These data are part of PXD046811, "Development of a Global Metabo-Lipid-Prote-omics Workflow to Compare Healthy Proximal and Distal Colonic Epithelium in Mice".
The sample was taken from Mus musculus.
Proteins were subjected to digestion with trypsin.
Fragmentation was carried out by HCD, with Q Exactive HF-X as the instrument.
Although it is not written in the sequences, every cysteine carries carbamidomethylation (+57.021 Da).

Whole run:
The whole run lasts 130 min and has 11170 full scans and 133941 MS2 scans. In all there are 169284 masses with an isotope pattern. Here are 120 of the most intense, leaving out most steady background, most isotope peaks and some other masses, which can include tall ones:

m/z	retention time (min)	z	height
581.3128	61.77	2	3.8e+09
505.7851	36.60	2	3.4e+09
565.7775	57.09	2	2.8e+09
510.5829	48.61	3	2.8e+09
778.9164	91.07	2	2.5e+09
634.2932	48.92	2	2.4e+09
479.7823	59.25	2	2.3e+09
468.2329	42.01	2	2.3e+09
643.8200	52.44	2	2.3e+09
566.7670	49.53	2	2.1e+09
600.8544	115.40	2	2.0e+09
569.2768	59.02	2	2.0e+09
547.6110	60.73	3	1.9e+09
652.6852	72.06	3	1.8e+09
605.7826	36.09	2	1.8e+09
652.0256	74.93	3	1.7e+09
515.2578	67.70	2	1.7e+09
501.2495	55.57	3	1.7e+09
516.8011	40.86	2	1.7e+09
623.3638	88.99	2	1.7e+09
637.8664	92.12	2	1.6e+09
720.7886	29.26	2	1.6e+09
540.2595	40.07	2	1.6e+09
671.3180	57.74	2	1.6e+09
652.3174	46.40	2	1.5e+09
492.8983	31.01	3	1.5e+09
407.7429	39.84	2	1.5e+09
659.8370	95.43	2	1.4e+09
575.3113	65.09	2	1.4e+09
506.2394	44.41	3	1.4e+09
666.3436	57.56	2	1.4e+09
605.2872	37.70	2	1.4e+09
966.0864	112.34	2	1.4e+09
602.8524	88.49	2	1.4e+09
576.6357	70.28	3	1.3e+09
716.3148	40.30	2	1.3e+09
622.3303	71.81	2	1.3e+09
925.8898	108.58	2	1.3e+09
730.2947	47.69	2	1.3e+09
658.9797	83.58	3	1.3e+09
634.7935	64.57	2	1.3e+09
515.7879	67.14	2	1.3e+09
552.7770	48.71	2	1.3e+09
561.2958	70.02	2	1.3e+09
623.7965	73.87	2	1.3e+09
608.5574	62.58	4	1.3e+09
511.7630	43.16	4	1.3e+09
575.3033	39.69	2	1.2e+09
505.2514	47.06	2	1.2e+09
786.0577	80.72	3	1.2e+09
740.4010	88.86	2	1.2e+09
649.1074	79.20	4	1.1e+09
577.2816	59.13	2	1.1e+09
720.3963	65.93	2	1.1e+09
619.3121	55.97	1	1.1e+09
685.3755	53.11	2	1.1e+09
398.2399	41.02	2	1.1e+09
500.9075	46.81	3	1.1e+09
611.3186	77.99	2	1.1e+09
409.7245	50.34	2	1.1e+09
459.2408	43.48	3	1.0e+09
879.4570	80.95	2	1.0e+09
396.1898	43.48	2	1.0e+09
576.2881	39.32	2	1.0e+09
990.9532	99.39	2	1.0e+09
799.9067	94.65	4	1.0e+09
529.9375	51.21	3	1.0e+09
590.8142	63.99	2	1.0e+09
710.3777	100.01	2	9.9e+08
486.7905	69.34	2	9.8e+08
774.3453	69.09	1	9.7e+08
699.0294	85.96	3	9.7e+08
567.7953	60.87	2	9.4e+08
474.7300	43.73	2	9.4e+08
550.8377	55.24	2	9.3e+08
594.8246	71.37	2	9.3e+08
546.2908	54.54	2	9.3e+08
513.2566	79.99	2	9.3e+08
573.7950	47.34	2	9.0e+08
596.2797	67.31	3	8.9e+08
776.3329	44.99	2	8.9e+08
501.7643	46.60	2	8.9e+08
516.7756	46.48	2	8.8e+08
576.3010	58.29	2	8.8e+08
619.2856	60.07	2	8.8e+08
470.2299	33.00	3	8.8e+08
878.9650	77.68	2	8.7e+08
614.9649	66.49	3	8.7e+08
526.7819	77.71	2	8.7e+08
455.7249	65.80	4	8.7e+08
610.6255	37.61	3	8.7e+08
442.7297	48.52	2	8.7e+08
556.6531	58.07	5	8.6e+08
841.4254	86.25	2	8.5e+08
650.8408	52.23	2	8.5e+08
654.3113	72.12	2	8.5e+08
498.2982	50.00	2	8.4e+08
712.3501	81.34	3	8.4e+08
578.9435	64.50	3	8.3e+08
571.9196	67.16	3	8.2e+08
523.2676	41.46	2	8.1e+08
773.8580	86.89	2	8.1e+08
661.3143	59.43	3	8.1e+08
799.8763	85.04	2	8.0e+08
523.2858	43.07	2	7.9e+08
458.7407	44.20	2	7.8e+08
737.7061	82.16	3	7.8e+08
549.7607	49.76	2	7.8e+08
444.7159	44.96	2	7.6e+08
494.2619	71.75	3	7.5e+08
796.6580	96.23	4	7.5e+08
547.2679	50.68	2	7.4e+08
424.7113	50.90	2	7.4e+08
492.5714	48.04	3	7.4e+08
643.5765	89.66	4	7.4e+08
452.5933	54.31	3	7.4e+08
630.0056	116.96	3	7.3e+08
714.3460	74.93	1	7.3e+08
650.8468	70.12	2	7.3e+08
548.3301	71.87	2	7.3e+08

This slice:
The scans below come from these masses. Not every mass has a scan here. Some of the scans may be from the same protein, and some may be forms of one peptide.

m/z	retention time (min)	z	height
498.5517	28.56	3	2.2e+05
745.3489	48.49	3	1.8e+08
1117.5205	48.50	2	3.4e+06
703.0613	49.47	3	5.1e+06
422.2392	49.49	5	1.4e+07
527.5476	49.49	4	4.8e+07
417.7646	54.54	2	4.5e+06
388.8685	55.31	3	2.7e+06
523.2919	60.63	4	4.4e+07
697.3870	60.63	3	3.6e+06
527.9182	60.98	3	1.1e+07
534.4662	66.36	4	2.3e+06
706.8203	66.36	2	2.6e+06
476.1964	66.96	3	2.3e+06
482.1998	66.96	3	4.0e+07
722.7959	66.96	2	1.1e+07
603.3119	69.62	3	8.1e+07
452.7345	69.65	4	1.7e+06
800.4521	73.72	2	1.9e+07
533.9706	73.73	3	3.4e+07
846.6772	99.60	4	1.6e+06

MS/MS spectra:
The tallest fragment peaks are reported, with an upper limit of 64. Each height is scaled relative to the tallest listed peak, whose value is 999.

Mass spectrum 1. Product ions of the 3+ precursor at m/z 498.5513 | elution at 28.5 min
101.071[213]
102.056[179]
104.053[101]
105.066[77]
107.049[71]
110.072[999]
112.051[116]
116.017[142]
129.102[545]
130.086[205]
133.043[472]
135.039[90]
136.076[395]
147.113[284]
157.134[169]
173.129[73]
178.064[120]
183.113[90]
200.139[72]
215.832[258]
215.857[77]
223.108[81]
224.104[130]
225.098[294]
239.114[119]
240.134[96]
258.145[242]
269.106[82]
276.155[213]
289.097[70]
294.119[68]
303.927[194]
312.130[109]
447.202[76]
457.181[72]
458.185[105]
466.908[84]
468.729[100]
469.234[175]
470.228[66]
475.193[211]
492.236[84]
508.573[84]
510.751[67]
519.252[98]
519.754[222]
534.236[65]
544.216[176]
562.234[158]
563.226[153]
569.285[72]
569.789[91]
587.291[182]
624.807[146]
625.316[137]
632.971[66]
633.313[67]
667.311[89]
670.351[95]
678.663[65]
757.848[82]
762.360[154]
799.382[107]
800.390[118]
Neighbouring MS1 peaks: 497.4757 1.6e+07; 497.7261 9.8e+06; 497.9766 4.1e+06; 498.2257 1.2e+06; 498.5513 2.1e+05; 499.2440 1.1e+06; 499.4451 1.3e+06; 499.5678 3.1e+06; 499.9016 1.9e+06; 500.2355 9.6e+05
Top candidate: CCCLRPQESQR (90%)
Ions assigned:
mz,ion
101.071,immonium Q
102.056,immonium E
133.043,a1
519.252,y4
544.216,b8-NH3 2+
587.291,y9 2+
667.311,y10 2+

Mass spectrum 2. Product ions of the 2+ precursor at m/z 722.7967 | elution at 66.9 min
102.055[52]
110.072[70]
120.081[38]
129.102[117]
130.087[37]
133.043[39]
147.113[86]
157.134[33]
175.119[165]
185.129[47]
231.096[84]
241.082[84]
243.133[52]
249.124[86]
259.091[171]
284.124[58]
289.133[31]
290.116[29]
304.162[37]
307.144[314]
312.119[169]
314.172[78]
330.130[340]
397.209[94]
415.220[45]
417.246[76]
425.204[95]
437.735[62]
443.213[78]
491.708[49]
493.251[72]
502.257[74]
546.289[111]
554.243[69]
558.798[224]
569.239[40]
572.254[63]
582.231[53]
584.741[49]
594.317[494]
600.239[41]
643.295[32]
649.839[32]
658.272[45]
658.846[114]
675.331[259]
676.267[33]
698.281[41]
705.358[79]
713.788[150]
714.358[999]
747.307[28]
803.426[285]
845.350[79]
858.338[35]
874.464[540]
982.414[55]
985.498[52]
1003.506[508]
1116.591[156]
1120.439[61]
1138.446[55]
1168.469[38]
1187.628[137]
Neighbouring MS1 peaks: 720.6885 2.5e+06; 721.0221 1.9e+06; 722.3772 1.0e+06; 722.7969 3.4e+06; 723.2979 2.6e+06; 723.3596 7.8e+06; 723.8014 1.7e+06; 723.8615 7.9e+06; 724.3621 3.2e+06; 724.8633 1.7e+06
Top candidate: EFGEHFEFDCK (99%)
Ions assigned:
mz,ion
102.055,a1
110.072,immonium H
120.081,immonium F
129.102,y1-H2O
130.087,y1-NH3
133.043,immonium C(cam)
147.113,y1
249.124,a2
289.133,y2-H2O
290.116,y2-NH3
307.144,y2
491.708,y7 2+
569.239,y4
582.231,b5-H2O
584.741,y9 2+
600.239,b5
658.272,y10 2+
698.281,y5
713.788,prec-H2O 2+
747.307,b6
845.350,y6
858.338,b7-H2O
982.414,y7
1120.439,b9-H2O
1138.446,b9
1168.469,y9

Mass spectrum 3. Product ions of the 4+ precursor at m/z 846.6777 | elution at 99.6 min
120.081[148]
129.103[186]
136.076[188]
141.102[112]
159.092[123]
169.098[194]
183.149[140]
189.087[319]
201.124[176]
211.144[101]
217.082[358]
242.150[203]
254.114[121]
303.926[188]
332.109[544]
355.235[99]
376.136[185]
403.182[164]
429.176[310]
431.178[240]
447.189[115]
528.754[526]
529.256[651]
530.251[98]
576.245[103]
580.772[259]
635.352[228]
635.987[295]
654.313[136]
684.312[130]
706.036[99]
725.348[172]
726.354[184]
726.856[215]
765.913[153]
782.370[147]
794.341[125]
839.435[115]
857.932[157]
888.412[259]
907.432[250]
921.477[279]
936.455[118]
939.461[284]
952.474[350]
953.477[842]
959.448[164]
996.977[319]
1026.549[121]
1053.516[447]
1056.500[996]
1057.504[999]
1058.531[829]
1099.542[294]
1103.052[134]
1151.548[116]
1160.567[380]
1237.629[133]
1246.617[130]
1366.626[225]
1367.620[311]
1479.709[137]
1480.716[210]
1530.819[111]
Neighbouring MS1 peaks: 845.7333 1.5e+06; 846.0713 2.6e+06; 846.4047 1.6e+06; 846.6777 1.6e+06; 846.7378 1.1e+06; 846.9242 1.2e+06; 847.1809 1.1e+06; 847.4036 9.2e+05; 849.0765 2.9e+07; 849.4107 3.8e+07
Top candidate: NDKSYWLSTTAPLPMM[+15.9949]PVAEEEIKPYISR picked at isotope +1 (75%) / NDKSYWLSTTAPLPM[+15.9949]MPVAEEEIKPYISR picked at isotope +1 (5%) / another sequence or form (20%)
Ions assigned for the leading candidate:
mz,ion
136.076,immonium Y
159.092,immonium W
376.136,internal-PMM[+15.9949]
635.352,y5
635.987,y16 3+
706.036,y18 3+
765.913,y13 2+
794.341,b6
839.435,y14 2+
907.432,b7
921.477,y16-CH4SO 2+
953.477,y16 2+
1530.819,y13

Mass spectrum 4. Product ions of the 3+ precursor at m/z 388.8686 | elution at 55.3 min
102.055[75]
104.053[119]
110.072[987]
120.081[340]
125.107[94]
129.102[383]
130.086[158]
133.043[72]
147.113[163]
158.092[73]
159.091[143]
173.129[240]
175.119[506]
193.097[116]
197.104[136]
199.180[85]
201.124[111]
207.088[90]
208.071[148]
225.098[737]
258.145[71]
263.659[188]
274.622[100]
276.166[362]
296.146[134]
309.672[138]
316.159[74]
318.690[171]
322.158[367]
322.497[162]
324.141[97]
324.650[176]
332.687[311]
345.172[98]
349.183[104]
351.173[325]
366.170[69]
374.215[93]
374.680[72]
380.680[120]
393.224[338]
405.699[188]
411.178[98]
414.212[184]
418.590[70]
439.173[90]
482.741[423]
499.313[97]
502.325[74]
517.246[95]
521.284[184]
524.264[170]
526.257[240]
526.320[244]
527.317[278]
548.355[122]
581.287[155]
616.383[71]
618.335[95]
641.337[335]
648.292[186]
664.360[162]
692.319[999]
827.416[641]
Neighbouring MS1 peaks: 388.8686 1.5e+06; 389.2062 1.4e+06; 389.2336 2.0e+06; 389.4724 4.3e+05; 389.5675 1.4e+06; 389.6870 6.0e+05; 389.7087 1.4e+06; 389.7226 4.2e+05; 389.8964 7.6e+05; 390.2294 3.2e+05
Top candidate: LSHWDHITR (99%)
Ions assigned:
mz,ion
110.072,immonium H
158.092,y1-NH3
159.091,immonium W
173.129,a2
175.119,y1
201.124,b2
263.659,y4 2+
276.166,y2
351.173,y8 3+
405.699,y6-NH3 2+
411.178,internal-SHW
414.212,y6 2+
439.173,internal-HWD
482.741,y7 2+
524.264,b4
526.257,y8 2+
641.337,y5
827.416,y6

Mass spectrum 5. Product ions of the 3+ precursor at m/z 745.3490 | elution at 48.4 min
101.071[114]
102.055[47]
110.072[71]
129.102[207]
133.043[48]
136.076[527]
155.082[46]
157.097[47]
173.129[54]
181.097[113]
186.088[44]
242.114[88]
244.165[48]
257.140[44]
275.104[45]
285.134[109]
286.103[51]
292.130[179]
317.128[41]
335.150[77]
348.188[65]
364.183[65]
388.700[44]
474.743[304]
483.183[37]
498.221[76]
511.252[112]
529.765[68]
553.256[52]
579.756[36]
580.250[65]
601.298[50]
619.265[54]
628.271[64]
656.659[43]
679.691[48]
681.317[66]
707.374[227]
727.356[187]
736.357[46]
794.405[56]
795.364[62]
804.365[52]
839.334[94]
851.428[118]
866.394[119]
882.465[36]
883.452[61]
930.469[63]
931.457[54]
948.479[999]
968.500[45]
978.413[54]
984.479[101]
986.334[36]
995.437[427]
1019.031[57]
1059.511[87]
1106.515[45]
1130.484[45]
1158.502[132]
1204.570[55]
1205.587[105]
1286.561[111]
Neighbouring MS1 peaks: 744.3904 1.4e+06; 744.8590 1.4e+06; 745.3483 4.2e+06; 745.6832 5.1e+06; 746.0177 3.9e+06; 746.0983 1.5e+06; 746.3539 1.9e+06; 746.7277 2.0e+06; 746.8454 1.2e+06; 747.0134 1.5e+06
Top candidate: GVCVHQNAEYQPGSPVYSNK (99%)
Ions assigned:
mz,ion
101.071,immonium Q
102.055,immonium E
110.072,immonium H
129.102,a2
133.043,immonium C(cam)
136.076,immonium Y
155.082,internal-PG
157.097,b2
186.088,internal-NA
242.114,internal-PGS
292.130,internal-YQ
317.128,b3
348.188,y3
388.700,y7-H2O 2+
474.743,y9 2+
498.221,b9 2+
511.252,y4
529.765,y10-H2O 2+
553.256,b5
579.756,b10 2+
601.298,internal-PGSPVY
681.317,b6
707.374,y6
794.405,y7
795.364,b7
851.428,y8
866.394,b8
930.469,y9-H2O
931.457,y9-NH3
948.479,y9
978.413,b9-NH3
995.437,b9
1059.511,y10-NH3
1158.502,b10
1286.561,b11

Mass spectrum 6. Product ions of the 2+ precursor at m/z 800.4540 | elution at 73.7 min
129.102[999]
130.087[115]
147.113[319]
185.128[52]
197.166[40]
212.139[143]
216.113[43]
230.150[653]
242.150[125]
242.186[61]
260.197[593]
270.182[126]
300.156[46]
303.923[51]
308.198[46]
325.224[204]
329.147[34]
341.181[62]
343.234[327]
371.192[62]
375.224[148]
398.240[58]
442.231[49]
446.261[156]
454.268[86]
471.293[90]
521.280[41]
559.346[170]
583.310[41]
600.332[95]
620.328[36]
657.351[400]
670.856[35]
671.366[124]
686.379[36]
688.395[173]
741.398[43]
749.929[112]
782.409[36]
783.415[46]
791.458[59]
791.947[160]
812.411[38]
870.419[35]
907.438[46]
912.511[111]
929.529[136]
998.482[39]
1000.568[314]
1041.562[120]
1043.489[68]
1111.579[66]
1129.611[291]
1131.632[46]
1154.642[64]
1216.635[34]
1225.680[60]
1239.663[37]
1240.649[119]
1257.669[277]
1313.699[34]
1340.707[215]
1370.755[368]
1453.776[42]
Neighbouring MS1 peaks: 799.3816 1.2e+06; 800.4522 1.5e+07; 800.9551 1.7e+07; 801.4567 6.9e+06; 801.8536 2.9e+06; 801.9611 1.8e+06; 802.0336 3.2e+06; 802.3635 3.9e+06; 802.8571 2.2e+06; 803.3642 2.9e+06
Top candidate: TKLQEAQLELADIK (99%)
Ions assigned:
mz,ion
129.102,y1-H2O
130.087,y1-NH3
147.113,y1
185.128,internal-LA
212.139,b2-H2O
230.150,b2
242.150,internal-LQ
242.186,y2-H2O
260.197,y2
300.156,internal-LAD
325.224,b3-H2O
329.147,internal-QEA
343.234,b3
371.192,internal-LQE
375.224,y3
442.231,internal-LQEA
446.261,y4
454.268,b4-NH3
471.293,b4
521.280,b9 2+
559.346,y5
583.310,b5-NH3
600.332,b5
620.328,y11-H2O 2+
670.856,b12 2+
671.366,b6
688.395,y6
749.929,y13 2+
782.409,b7-NH3
912.511,b8
929.529,y8
1000.568,y9
1041.562,b9
1129.611,y10
1154.642,b10
1225.680,b11
1239.663,y11-H2O
1240.649,y11-NH3
1257.669,y11
1340.707,b12
1370.755,y12

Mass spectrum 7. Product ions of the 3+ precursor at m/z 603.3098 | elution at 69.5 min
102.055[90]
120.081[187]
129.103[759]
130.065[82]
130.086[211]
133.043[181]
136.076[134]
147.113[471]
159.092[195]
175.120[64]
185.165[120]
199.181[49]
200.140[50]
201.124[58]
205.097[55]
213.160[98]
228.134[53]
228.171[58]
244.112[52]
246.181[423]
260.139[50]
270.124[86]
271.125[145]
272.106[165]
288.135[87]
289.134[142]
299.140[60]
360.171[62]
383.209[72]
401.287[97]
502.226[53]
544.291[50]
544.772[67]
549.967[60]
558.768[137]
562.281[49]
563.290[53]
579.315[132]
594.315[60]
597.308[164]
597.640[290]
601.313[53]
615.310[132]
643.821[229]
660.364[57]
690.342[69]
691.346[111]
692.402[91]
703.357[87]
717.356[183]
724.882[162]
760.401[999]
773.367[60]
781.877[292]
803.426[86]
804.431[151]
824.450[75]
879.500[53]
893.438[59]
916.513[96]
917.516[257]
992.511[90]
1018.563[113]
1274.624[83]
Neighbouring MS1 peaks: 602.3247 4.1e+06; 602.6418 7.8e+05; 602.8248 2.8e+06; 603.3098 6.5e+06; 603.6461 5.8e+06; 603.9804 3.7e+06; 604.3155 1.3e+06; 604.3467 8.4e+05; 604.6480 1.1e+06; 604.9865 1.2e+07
Top candidate: CKAERPTCLLGFEVK (99%)
Ions assigned:
mz,ion
102.055,immonium E
120.081,immonium F
129.103,y1-H2O
130.086,y1-NH3
133.043,a1
147.113,y1
200.140,internal-KA
205.097,internal-GF
228.171,y2-H2O
246.181,y2
271.125,b2-H2O
272.106,b2-NH3
289.134,b2
360.171,b3
502.226,b8 2+
549.967,y14 3+
558.768,b9 2+
579.315,y5
597.308,prec-H2O 3+
597.640,prec-NH3 3+
615.310,b10 2+
643.821,b11 2+
660.364,y11 2+
692.402,y6
717.356,b12 2+
724.882,y12 2+
760.401,y13 2+
773.367,b13-NH3 2+
781.877,b13 2+
824.450,y14 2+

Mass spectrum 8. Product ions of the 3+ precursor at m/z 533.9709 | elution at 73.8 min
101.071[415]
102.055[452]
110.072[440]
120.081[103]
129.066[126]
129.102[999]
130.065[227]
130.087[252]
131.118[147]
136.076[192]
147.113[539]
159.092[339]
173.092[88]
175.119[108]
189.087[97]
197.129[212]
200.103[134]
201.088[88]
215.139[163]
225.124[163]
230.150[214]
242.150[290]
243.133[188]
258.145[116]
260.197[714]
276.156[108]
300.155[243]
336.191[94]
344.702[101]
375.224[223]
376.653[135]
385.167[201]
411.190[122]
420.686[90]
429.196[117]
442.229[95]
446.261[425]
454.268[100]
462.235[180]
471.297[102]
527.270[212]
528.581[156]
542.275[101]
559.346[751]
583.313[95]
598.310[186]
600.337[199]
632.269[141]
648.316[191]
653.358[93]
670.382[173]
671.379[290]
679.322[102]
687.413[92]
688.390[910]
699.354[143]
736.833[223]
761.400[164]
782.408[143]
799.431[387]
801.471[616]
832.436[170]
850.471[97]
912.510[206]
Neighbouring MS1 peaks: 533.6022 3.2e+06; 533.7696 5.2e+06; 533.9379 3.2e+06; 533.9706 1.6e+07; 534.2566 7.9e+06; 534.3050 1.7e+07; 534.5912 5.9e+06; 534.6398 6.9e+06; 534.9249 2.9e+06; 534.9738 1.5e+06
The same neutral mass as scan 6, at another charge and at about the same time. Shared peaks include scan 6's b6, b8, y1, y2, y3, y4, y5 and y6.
Top candidate: TKLQEAQLELADIK (99%)
Ions assigned:
mz,ion
101.071,immonium Q
102.055,immonium E
129.102,y1-H2O
130.087,y1-NH3
147.113,y1
173.092,internal-EA-CO
200.103,internal-AQ
201.088,internal-EA
215.139,internal-LE-CO
225.124,internal-LE-H2O
230.150,b2
242.150,internal-LQ
243.133,internal-LE
260.197,y2
300.155,internal-LAD
336.191,b6 2+
344.702,y6 2+
375.224,y3
429.196,internal-ELAD
442.229,internal-LQEA
446.261,y4
454.268,b4-NH3
471.297,b4
559.346,y5
583.313,b5-NH3
600.337,b5
653.358,b6-H2O
670.382,y6-H2O
671.379,b6
688.390,y6
782.408,b7-NH3
799.431,b7
801.471,y7
912.510,b8
Further peaks fit a co-eluting peptide: KDWSDHALWWEK [z=3] - y2 276.156, y3 462.235, b5 632.269, y4 648.316, y5 761.400, y6 832.436

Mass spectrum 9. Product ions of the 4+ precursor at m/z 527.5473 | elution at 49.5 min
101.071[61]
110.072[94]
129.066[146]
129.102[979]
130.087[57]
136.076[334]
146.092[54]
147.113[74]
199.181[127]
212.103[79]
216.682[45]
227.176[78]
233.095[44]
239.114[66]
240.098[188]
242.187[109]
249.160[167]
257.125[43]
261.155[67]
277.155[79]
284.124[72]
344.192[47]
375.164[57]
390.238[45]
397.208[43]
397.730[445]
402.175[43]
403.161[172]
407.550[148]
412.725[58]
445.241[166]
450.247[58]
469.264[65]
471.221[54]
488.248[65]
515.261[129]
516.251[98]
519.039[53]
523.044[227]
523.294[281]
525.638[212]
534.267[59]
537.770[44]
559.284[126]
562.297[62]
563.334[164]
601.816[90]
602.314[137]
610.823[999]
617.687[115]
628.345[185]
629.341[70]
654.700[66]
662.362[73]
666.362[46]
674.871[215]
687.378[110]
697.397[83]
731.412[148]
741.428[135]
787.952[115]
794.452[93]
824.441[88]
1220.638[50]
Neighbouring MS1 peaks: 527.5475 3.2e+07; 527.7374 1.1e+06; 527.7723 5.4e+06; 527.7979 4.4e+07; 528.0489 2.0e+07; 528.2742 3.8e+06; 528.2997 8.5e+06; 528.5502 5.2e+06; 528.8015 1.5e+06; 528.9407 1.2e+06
Top candidate: QQYIILKPGEIHKNPSNK (99%)
Ions assigned:
mz,ion
101.071,a1
110.072,immonium H
129.102,y1-H2O
130.087,y1-NH3
136.076,immonium Y
147.113,y1
199.181,internal-II-CO
212.103,internal-NP
227.176,internal-II
239.114,b2-H2O
240.098,b2-NH3
242.187,internal-LK
249.160,internal-YI-CO
257.125,b2
261.155,y2
277.155,internal-YI
284.124,internal-PGE
344.192,y6 2+
390.238,internal-YII
397.208,internal-PGEI
402.175,b3-H2O
403.161,b3-NH3
407.550,y11 3+
412.725,y7 2+
445.241,y4
450.247,y12 3+
469.264,y8 2+
515.261,b4-H2O
523.044,prec-H2O 4+
523.294,prec-NH3 4+
525.638,y14 3+
534.267,internal-PGEIH
559.284,y5
562.297,y10 2+
563.334,y15 3+
601.816,y11-H2O 2+
602.314,y11-NH3 2+
610.823,y11 2+
617.687,y16 3+
628.345,b5-H2O
662.362,internal-PGEIHK
666.362,y12-NH3 2+
674.871,y12 2+
687.378,y6
731.412,y13 2+
741.428,b6-H2O
787.952,y14 2+
824.441,y7
1220.638,y11

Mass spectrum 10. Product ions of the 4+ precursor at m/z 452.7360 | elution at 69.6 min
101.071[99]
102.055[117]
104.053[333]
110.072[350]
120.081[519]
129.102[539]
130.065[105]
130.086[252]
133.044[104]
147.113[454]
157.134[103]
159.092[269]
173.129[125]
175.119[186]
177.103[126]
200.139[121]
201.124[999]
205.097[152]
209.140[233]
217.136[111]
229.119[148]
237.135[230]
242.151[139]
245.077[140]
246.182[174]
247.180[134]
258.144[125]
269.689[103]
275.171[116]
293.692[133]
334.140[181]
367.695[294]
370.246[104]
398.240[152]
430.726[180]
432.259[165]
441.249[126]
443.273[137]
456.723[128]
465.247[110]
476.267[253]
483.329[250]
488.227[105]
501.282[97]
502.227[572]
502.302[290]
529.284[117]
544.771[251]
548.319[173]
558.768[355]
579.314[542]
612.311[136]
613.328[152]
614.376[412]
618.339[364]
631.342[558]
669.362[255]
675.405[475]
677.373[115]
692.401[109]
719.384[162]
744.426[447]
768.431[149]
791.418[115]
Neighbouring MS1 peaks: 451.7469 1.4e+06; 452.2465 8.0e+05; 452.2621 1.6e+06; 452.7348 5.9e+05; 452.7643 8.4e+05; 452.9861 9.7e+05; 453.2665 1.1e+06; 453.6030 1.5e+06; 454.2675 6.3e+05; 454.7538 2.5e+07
Same neutral mass as scan 7, in a different charge state and at about the same time. Shared peaks include scan 7's b8 2+, b9 2+, y1, y2, y5 and y6.
Top candidate: CKAERPTCLLGFEVK (90%)
Ions assigned:
mz,ion
102.055,immonium E
120.081,immonium F
129.102,y1-H2O
130.086,y1-NH3
133.044,a1
147.113,y1
246.182,y2
334.140,internal-GFE
502.227,b8 2+
558.768,b9 2+
579.314,y5
692.401,y6

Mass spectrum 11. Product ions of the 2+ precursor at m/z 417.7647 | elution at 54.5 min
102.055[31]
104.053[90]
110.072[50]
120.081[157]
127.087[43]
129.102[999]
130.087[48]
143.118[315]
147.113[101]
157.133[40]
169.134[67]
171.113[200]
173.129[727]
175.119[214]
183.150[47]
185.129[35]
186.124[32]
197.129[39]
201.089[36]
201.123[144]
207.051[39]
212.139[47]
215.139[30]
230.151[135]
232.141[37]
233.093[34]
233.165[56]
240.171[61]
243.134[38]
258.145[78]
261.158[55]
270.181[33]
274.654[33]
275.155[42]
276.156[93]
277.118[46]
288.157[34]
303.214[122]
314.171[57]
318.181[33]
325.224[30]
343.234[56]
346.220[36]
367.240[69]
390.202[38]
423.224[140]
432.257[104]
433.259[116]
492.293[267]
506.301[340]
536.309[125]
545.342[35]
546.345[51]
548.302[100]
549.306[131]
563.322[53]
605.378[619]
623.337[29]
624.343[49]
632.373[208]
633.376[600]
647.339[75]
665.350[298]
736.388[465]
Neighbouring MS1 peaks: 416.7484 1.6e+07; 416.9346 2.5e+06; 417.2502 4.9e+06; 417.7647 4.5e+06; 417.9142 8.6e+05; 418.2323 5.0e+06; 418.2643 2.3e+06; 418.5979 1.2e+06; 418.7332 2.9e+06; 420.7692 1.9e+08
Top candidate: TKLGFLR (99%)
Ions assigned:
mz,ion
120.081,immonium F
175.119,y1
212.139,b2-H2O
230.151,b2
325.224,b3-H2O
343.234,b3
367.240,y6 2+
492.293,y4
605.378,y5
Further peaks fit a co-eluting peptide: VAELFEK [z=2] - y1 147.113, b2 171.113, y2 276.156, y3 423.224, y4 536.309, y5 665.350, y6 736.388

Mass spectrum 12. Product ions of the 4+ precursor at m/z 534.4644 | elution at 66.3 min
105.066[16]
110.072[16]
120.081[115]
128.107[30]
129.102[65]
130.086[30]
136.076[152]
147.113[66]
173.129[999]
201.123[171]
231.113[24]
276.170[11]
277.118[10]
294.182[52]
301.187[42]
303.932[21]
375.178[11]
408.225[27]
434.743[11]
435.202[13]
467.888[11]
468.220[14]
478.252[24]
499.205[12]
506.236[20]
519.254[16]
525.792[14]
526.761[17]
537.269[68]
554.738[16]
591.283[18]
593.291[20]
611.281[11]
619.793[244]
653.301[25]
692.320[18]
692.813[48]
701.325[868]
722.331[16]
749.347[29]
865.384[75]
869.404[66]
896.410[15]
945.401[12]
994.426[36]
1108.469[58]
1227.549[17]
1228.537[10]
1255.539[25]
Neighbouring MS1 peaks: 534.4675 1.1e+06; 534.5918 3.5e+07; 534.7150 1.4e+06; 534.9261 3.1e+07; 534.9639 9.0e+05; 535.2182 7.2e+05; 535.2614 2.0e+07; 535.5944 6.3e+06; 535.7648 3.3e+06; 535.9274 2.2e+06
Top candidate: EFGEHFEFDCKDCVCR (60%) / another sequence or form (40%)
Ions assigned:
mz,ion
110.072,immonium H
120.081,immonium F
277.118,b2
499.205,y7 2+

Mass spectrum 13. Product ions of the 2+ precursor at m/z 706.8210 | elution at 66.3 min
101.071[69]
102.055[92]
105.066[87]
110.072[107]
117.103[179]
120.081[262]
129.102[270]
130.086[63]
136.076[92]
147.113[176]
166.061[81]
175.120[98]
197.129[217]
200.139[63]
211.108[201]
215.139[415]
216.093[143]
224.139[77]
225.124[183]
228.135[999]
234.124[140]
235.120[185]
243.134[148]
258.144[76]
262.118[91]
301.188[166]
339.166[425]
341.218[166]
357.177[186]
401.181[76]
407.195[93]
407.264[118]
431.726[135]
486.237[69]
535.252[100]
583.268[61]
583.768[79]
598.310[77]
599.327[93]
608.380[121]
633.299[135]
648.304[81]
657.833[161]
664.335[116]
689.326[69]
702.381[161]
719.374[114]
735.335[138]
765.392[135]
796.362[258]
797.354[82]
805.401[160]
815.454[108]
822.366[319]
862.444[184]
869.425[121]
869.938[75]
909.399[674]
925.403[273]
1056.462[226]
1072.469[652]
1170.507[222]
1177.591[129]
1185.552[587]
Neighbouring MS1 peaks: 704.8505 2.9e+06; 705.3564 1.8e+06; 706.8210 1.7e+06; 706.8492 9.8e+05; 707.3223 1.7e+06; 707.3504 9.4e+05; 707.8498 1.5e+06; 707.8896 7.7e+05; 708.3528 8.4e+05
Top candidate: ELNFSSAEQMEK (99%)
Ions assigned:
mz,ion
101.071,immonium Q
102.055,a1
120.081,immonium F
129.102,y1-H2O
130.086,y1-NH3
147.113,y1
215.139,a2
225.124,b2-H2O
243.134,b2
258.144,y2-H2O
339.166,b3-H2O
357.177,b3
407.195,y3
486.237,b4-H2O
535.252,y4
633.299,y11-H2O 2+
735.335,y6
822.366,y7
909.399,y8
1056.462,y9
1170.507,y10
Further peaks fit a co-eluting peptide: VQIFEYNENTR [z=2] - y1 175.120, b2 228.135, b3 341.218, y6 796.362, y7 925.403, y8 1072.469, y9 1185.552

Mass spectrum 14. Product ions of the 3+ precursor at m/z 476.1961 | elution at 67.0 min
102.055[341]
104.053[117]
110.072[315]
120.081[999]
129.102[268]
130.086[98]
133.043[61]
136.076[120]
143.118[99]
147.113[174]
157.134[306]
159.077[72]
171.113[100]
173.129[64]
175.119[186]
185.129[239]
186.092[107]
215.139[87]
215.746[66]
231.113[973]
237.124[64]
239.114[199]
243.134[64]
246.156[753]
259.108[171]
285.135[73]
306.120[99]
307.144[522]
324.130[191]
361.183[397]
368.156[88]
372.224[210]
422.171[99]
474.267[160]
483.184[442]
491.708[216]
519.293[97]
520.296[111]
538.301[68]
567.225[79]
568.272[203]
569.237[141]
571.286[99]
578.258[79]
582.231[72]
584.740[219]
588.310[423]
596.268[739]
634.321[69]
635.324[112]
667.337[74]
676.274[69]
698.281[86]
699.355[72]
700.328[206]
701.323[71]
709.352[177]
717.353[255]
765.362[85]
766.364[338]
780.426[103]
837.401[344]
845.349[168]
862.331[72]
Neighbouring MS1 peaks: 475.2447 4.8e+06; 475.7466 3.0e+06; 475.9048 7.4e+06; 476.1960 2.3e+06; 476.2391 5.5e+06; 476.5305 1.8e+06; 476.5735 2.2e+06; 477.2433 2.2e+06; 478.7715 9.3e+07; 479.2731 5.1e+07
Against scan 2, the neutral mass is about 18.01 Da lighter. The peaks in common include that scan's y1, y2, y4, y5, y6, y7 2+ and y9 2+. Shifted by that mass: scan 2's b5 to 582.231.
Top candidate: E[-18.0106]FGEHFEFDCK (80%) / EFGE[-18.0106]HFEFDCK (5%)
Ions assigned for the leading candidate:
mz,ion
102.055,immonium E
110.072,immonium H
120.081,immonium F
129.102,y1-H2O
130.086,y1-NH3
133.043,immonium C(cam)
147.113,y1
231.113,a2
259.108,b2
306.120,internal-GEH-H2O
307.144,y2
324.130,internal-GEH
422.171,y3
491.708,y7 2+
569.237,y4
582.231,b5
584.740,y9 2+
698.281,y5
845.349,y6

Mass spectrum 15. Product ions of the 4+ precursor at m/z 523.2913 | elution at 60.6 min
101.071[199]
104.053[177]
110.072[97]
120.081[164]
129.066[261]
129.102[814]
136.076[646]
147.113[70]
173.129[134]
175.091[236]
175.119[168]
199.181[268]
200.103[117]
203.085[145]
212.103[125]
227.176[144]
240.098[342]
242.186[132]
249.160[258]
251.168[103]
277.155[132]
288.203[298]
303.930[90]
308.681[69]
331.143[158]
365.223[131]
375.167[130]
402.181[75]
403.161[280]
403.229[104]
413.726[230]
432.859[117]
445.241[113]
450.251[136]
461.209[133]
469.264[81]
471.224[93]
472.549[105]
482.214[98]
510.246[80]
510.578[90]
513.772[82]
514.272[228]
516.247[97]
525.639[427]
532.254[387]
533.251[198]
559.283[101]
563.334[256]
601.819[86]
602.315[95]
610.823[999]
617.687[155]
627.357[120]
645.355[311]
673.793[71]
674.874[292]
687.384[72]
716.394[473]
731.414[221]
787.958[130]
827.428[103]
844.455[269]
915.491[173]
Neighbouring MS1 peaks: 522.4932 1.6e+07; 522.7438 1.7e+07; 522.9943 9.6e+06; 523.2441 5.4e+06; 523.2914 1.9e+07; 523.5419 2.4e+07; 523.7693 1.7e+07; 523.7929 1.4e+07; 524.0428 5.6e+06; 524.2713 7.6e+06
Compared with scan 9, the neutral mass is about 17.02 Da lighter. Recurring here: scan 9's y11 2+, y12 2+, y12 3+, y13 2+, y14 2+, y14 3+, y15 3+ and y16 3+. Shifted by that mass: that scan's b2 to 240.098.
Top candidate: [-17.0265]-QQYIILKPGEIHKNPSNK (99%)
Ions assigned:
mz,ion
101.071,immonium Q
110.072,immonium H
129.102,y1-H2O
136.076,immonium Y
147.113,y1
199.181,internal-II-CO
212.103,a2
227.176,internal-II
240.098,b2
242.186,internal-LK
249.160,internal-YI-CO
277.155,internal-YI
375.167,a3
403.161,b3
445.241,y4
450.251,y12 3+
469.264,y8 2+
516.247,b4
525.639,y14 3+
559.283,y5
563.334,y15 3+
601.819,y11-H2O 2+
602.315,y11-NH3 2+
610.823,y11 2+
617.687,y16 3+
674.874,y12 2+
687.384,y6
731.414,y13 2+
787.958,y14 2+
915.491,b16 2+
Further peaks fit a co-eluting peptide: MAQALEDLR [z=2] - y1 175.119, b2 203.085, y2 288.203, b3 331.143, b4 402.181, y3 403.229, y5 645.355, y6 716.394, y7 844.455

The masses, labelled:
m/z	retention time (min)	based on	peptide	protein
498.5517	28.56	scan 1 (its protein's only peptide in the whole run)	CCCLRPQESQR	Fbxo38 (rests on one peptide)
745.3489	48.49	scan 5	GVCVHQNAEYQPGSPVYSNK	Muc2
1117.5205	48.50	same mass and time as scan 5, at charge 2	GVCVHQNAEYQPGSPVYSNK	Muc2
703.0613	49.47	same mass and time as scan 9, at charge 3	QQYIILKPGEIHKNPSNK	Muc2
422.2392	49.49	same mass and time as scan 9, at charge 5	QQYIILKPGEIHKNPSNK	Muc2
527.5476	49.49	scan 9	QQYIILKPGEIHKNPSNK	Muc2
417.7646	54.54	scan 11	TKLGFLR	Stt3a
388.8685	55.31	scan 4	LSHWDHITR	Echs1
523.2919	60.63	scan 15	[-17.0265]-QQYIILKPGEIHKNPSNK	Muc2
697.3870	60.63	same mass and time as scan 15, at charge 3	[-17.0265]-QQYIILKPGEIHKNPSNK	Muc2
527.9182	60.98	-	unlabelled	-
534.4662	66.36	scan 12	EFGEHFEFDCKDCVCR (uncertain)	Muc2, if the peptide is right
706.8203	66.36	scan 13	ELNFSSAEQMEK	Pde6d
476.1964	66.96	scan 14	E[-18.0106]FGEHFEFDCK (site uncertain)	Muc2
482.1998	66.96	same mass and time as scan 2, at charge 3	EFGEHFEFDCK	Muc2
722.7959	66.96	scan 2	EFGEHFEFDCK	Muc2
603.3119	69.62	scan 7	CKAERPTCLLGFEVK	Muc2
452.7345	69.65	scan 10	CKAERPTCLLGFEVK	Muc2
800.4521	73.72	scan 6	TKLQEAQLELADIK	Ppp1r12b
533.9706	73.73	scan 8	TKLQEAQLELADIK	Ppp1r12b
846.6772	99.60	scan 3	NDKSYWLSTTAPLPMM[+15.9949]PVAEEEIKPYISR picked at isotope +1 (site uncertain)	Col4a2

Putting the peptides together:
- Scans 2, 5, 7, 9, 10, 14 and 15: 4 peptides of Mucin-2 (Muc2, Q80Z19). These scans cover residues 4222-4232, 4288-4302, 4320-4339 and 4398-4415 of its 4576 residues. Scan 12 may belong here too.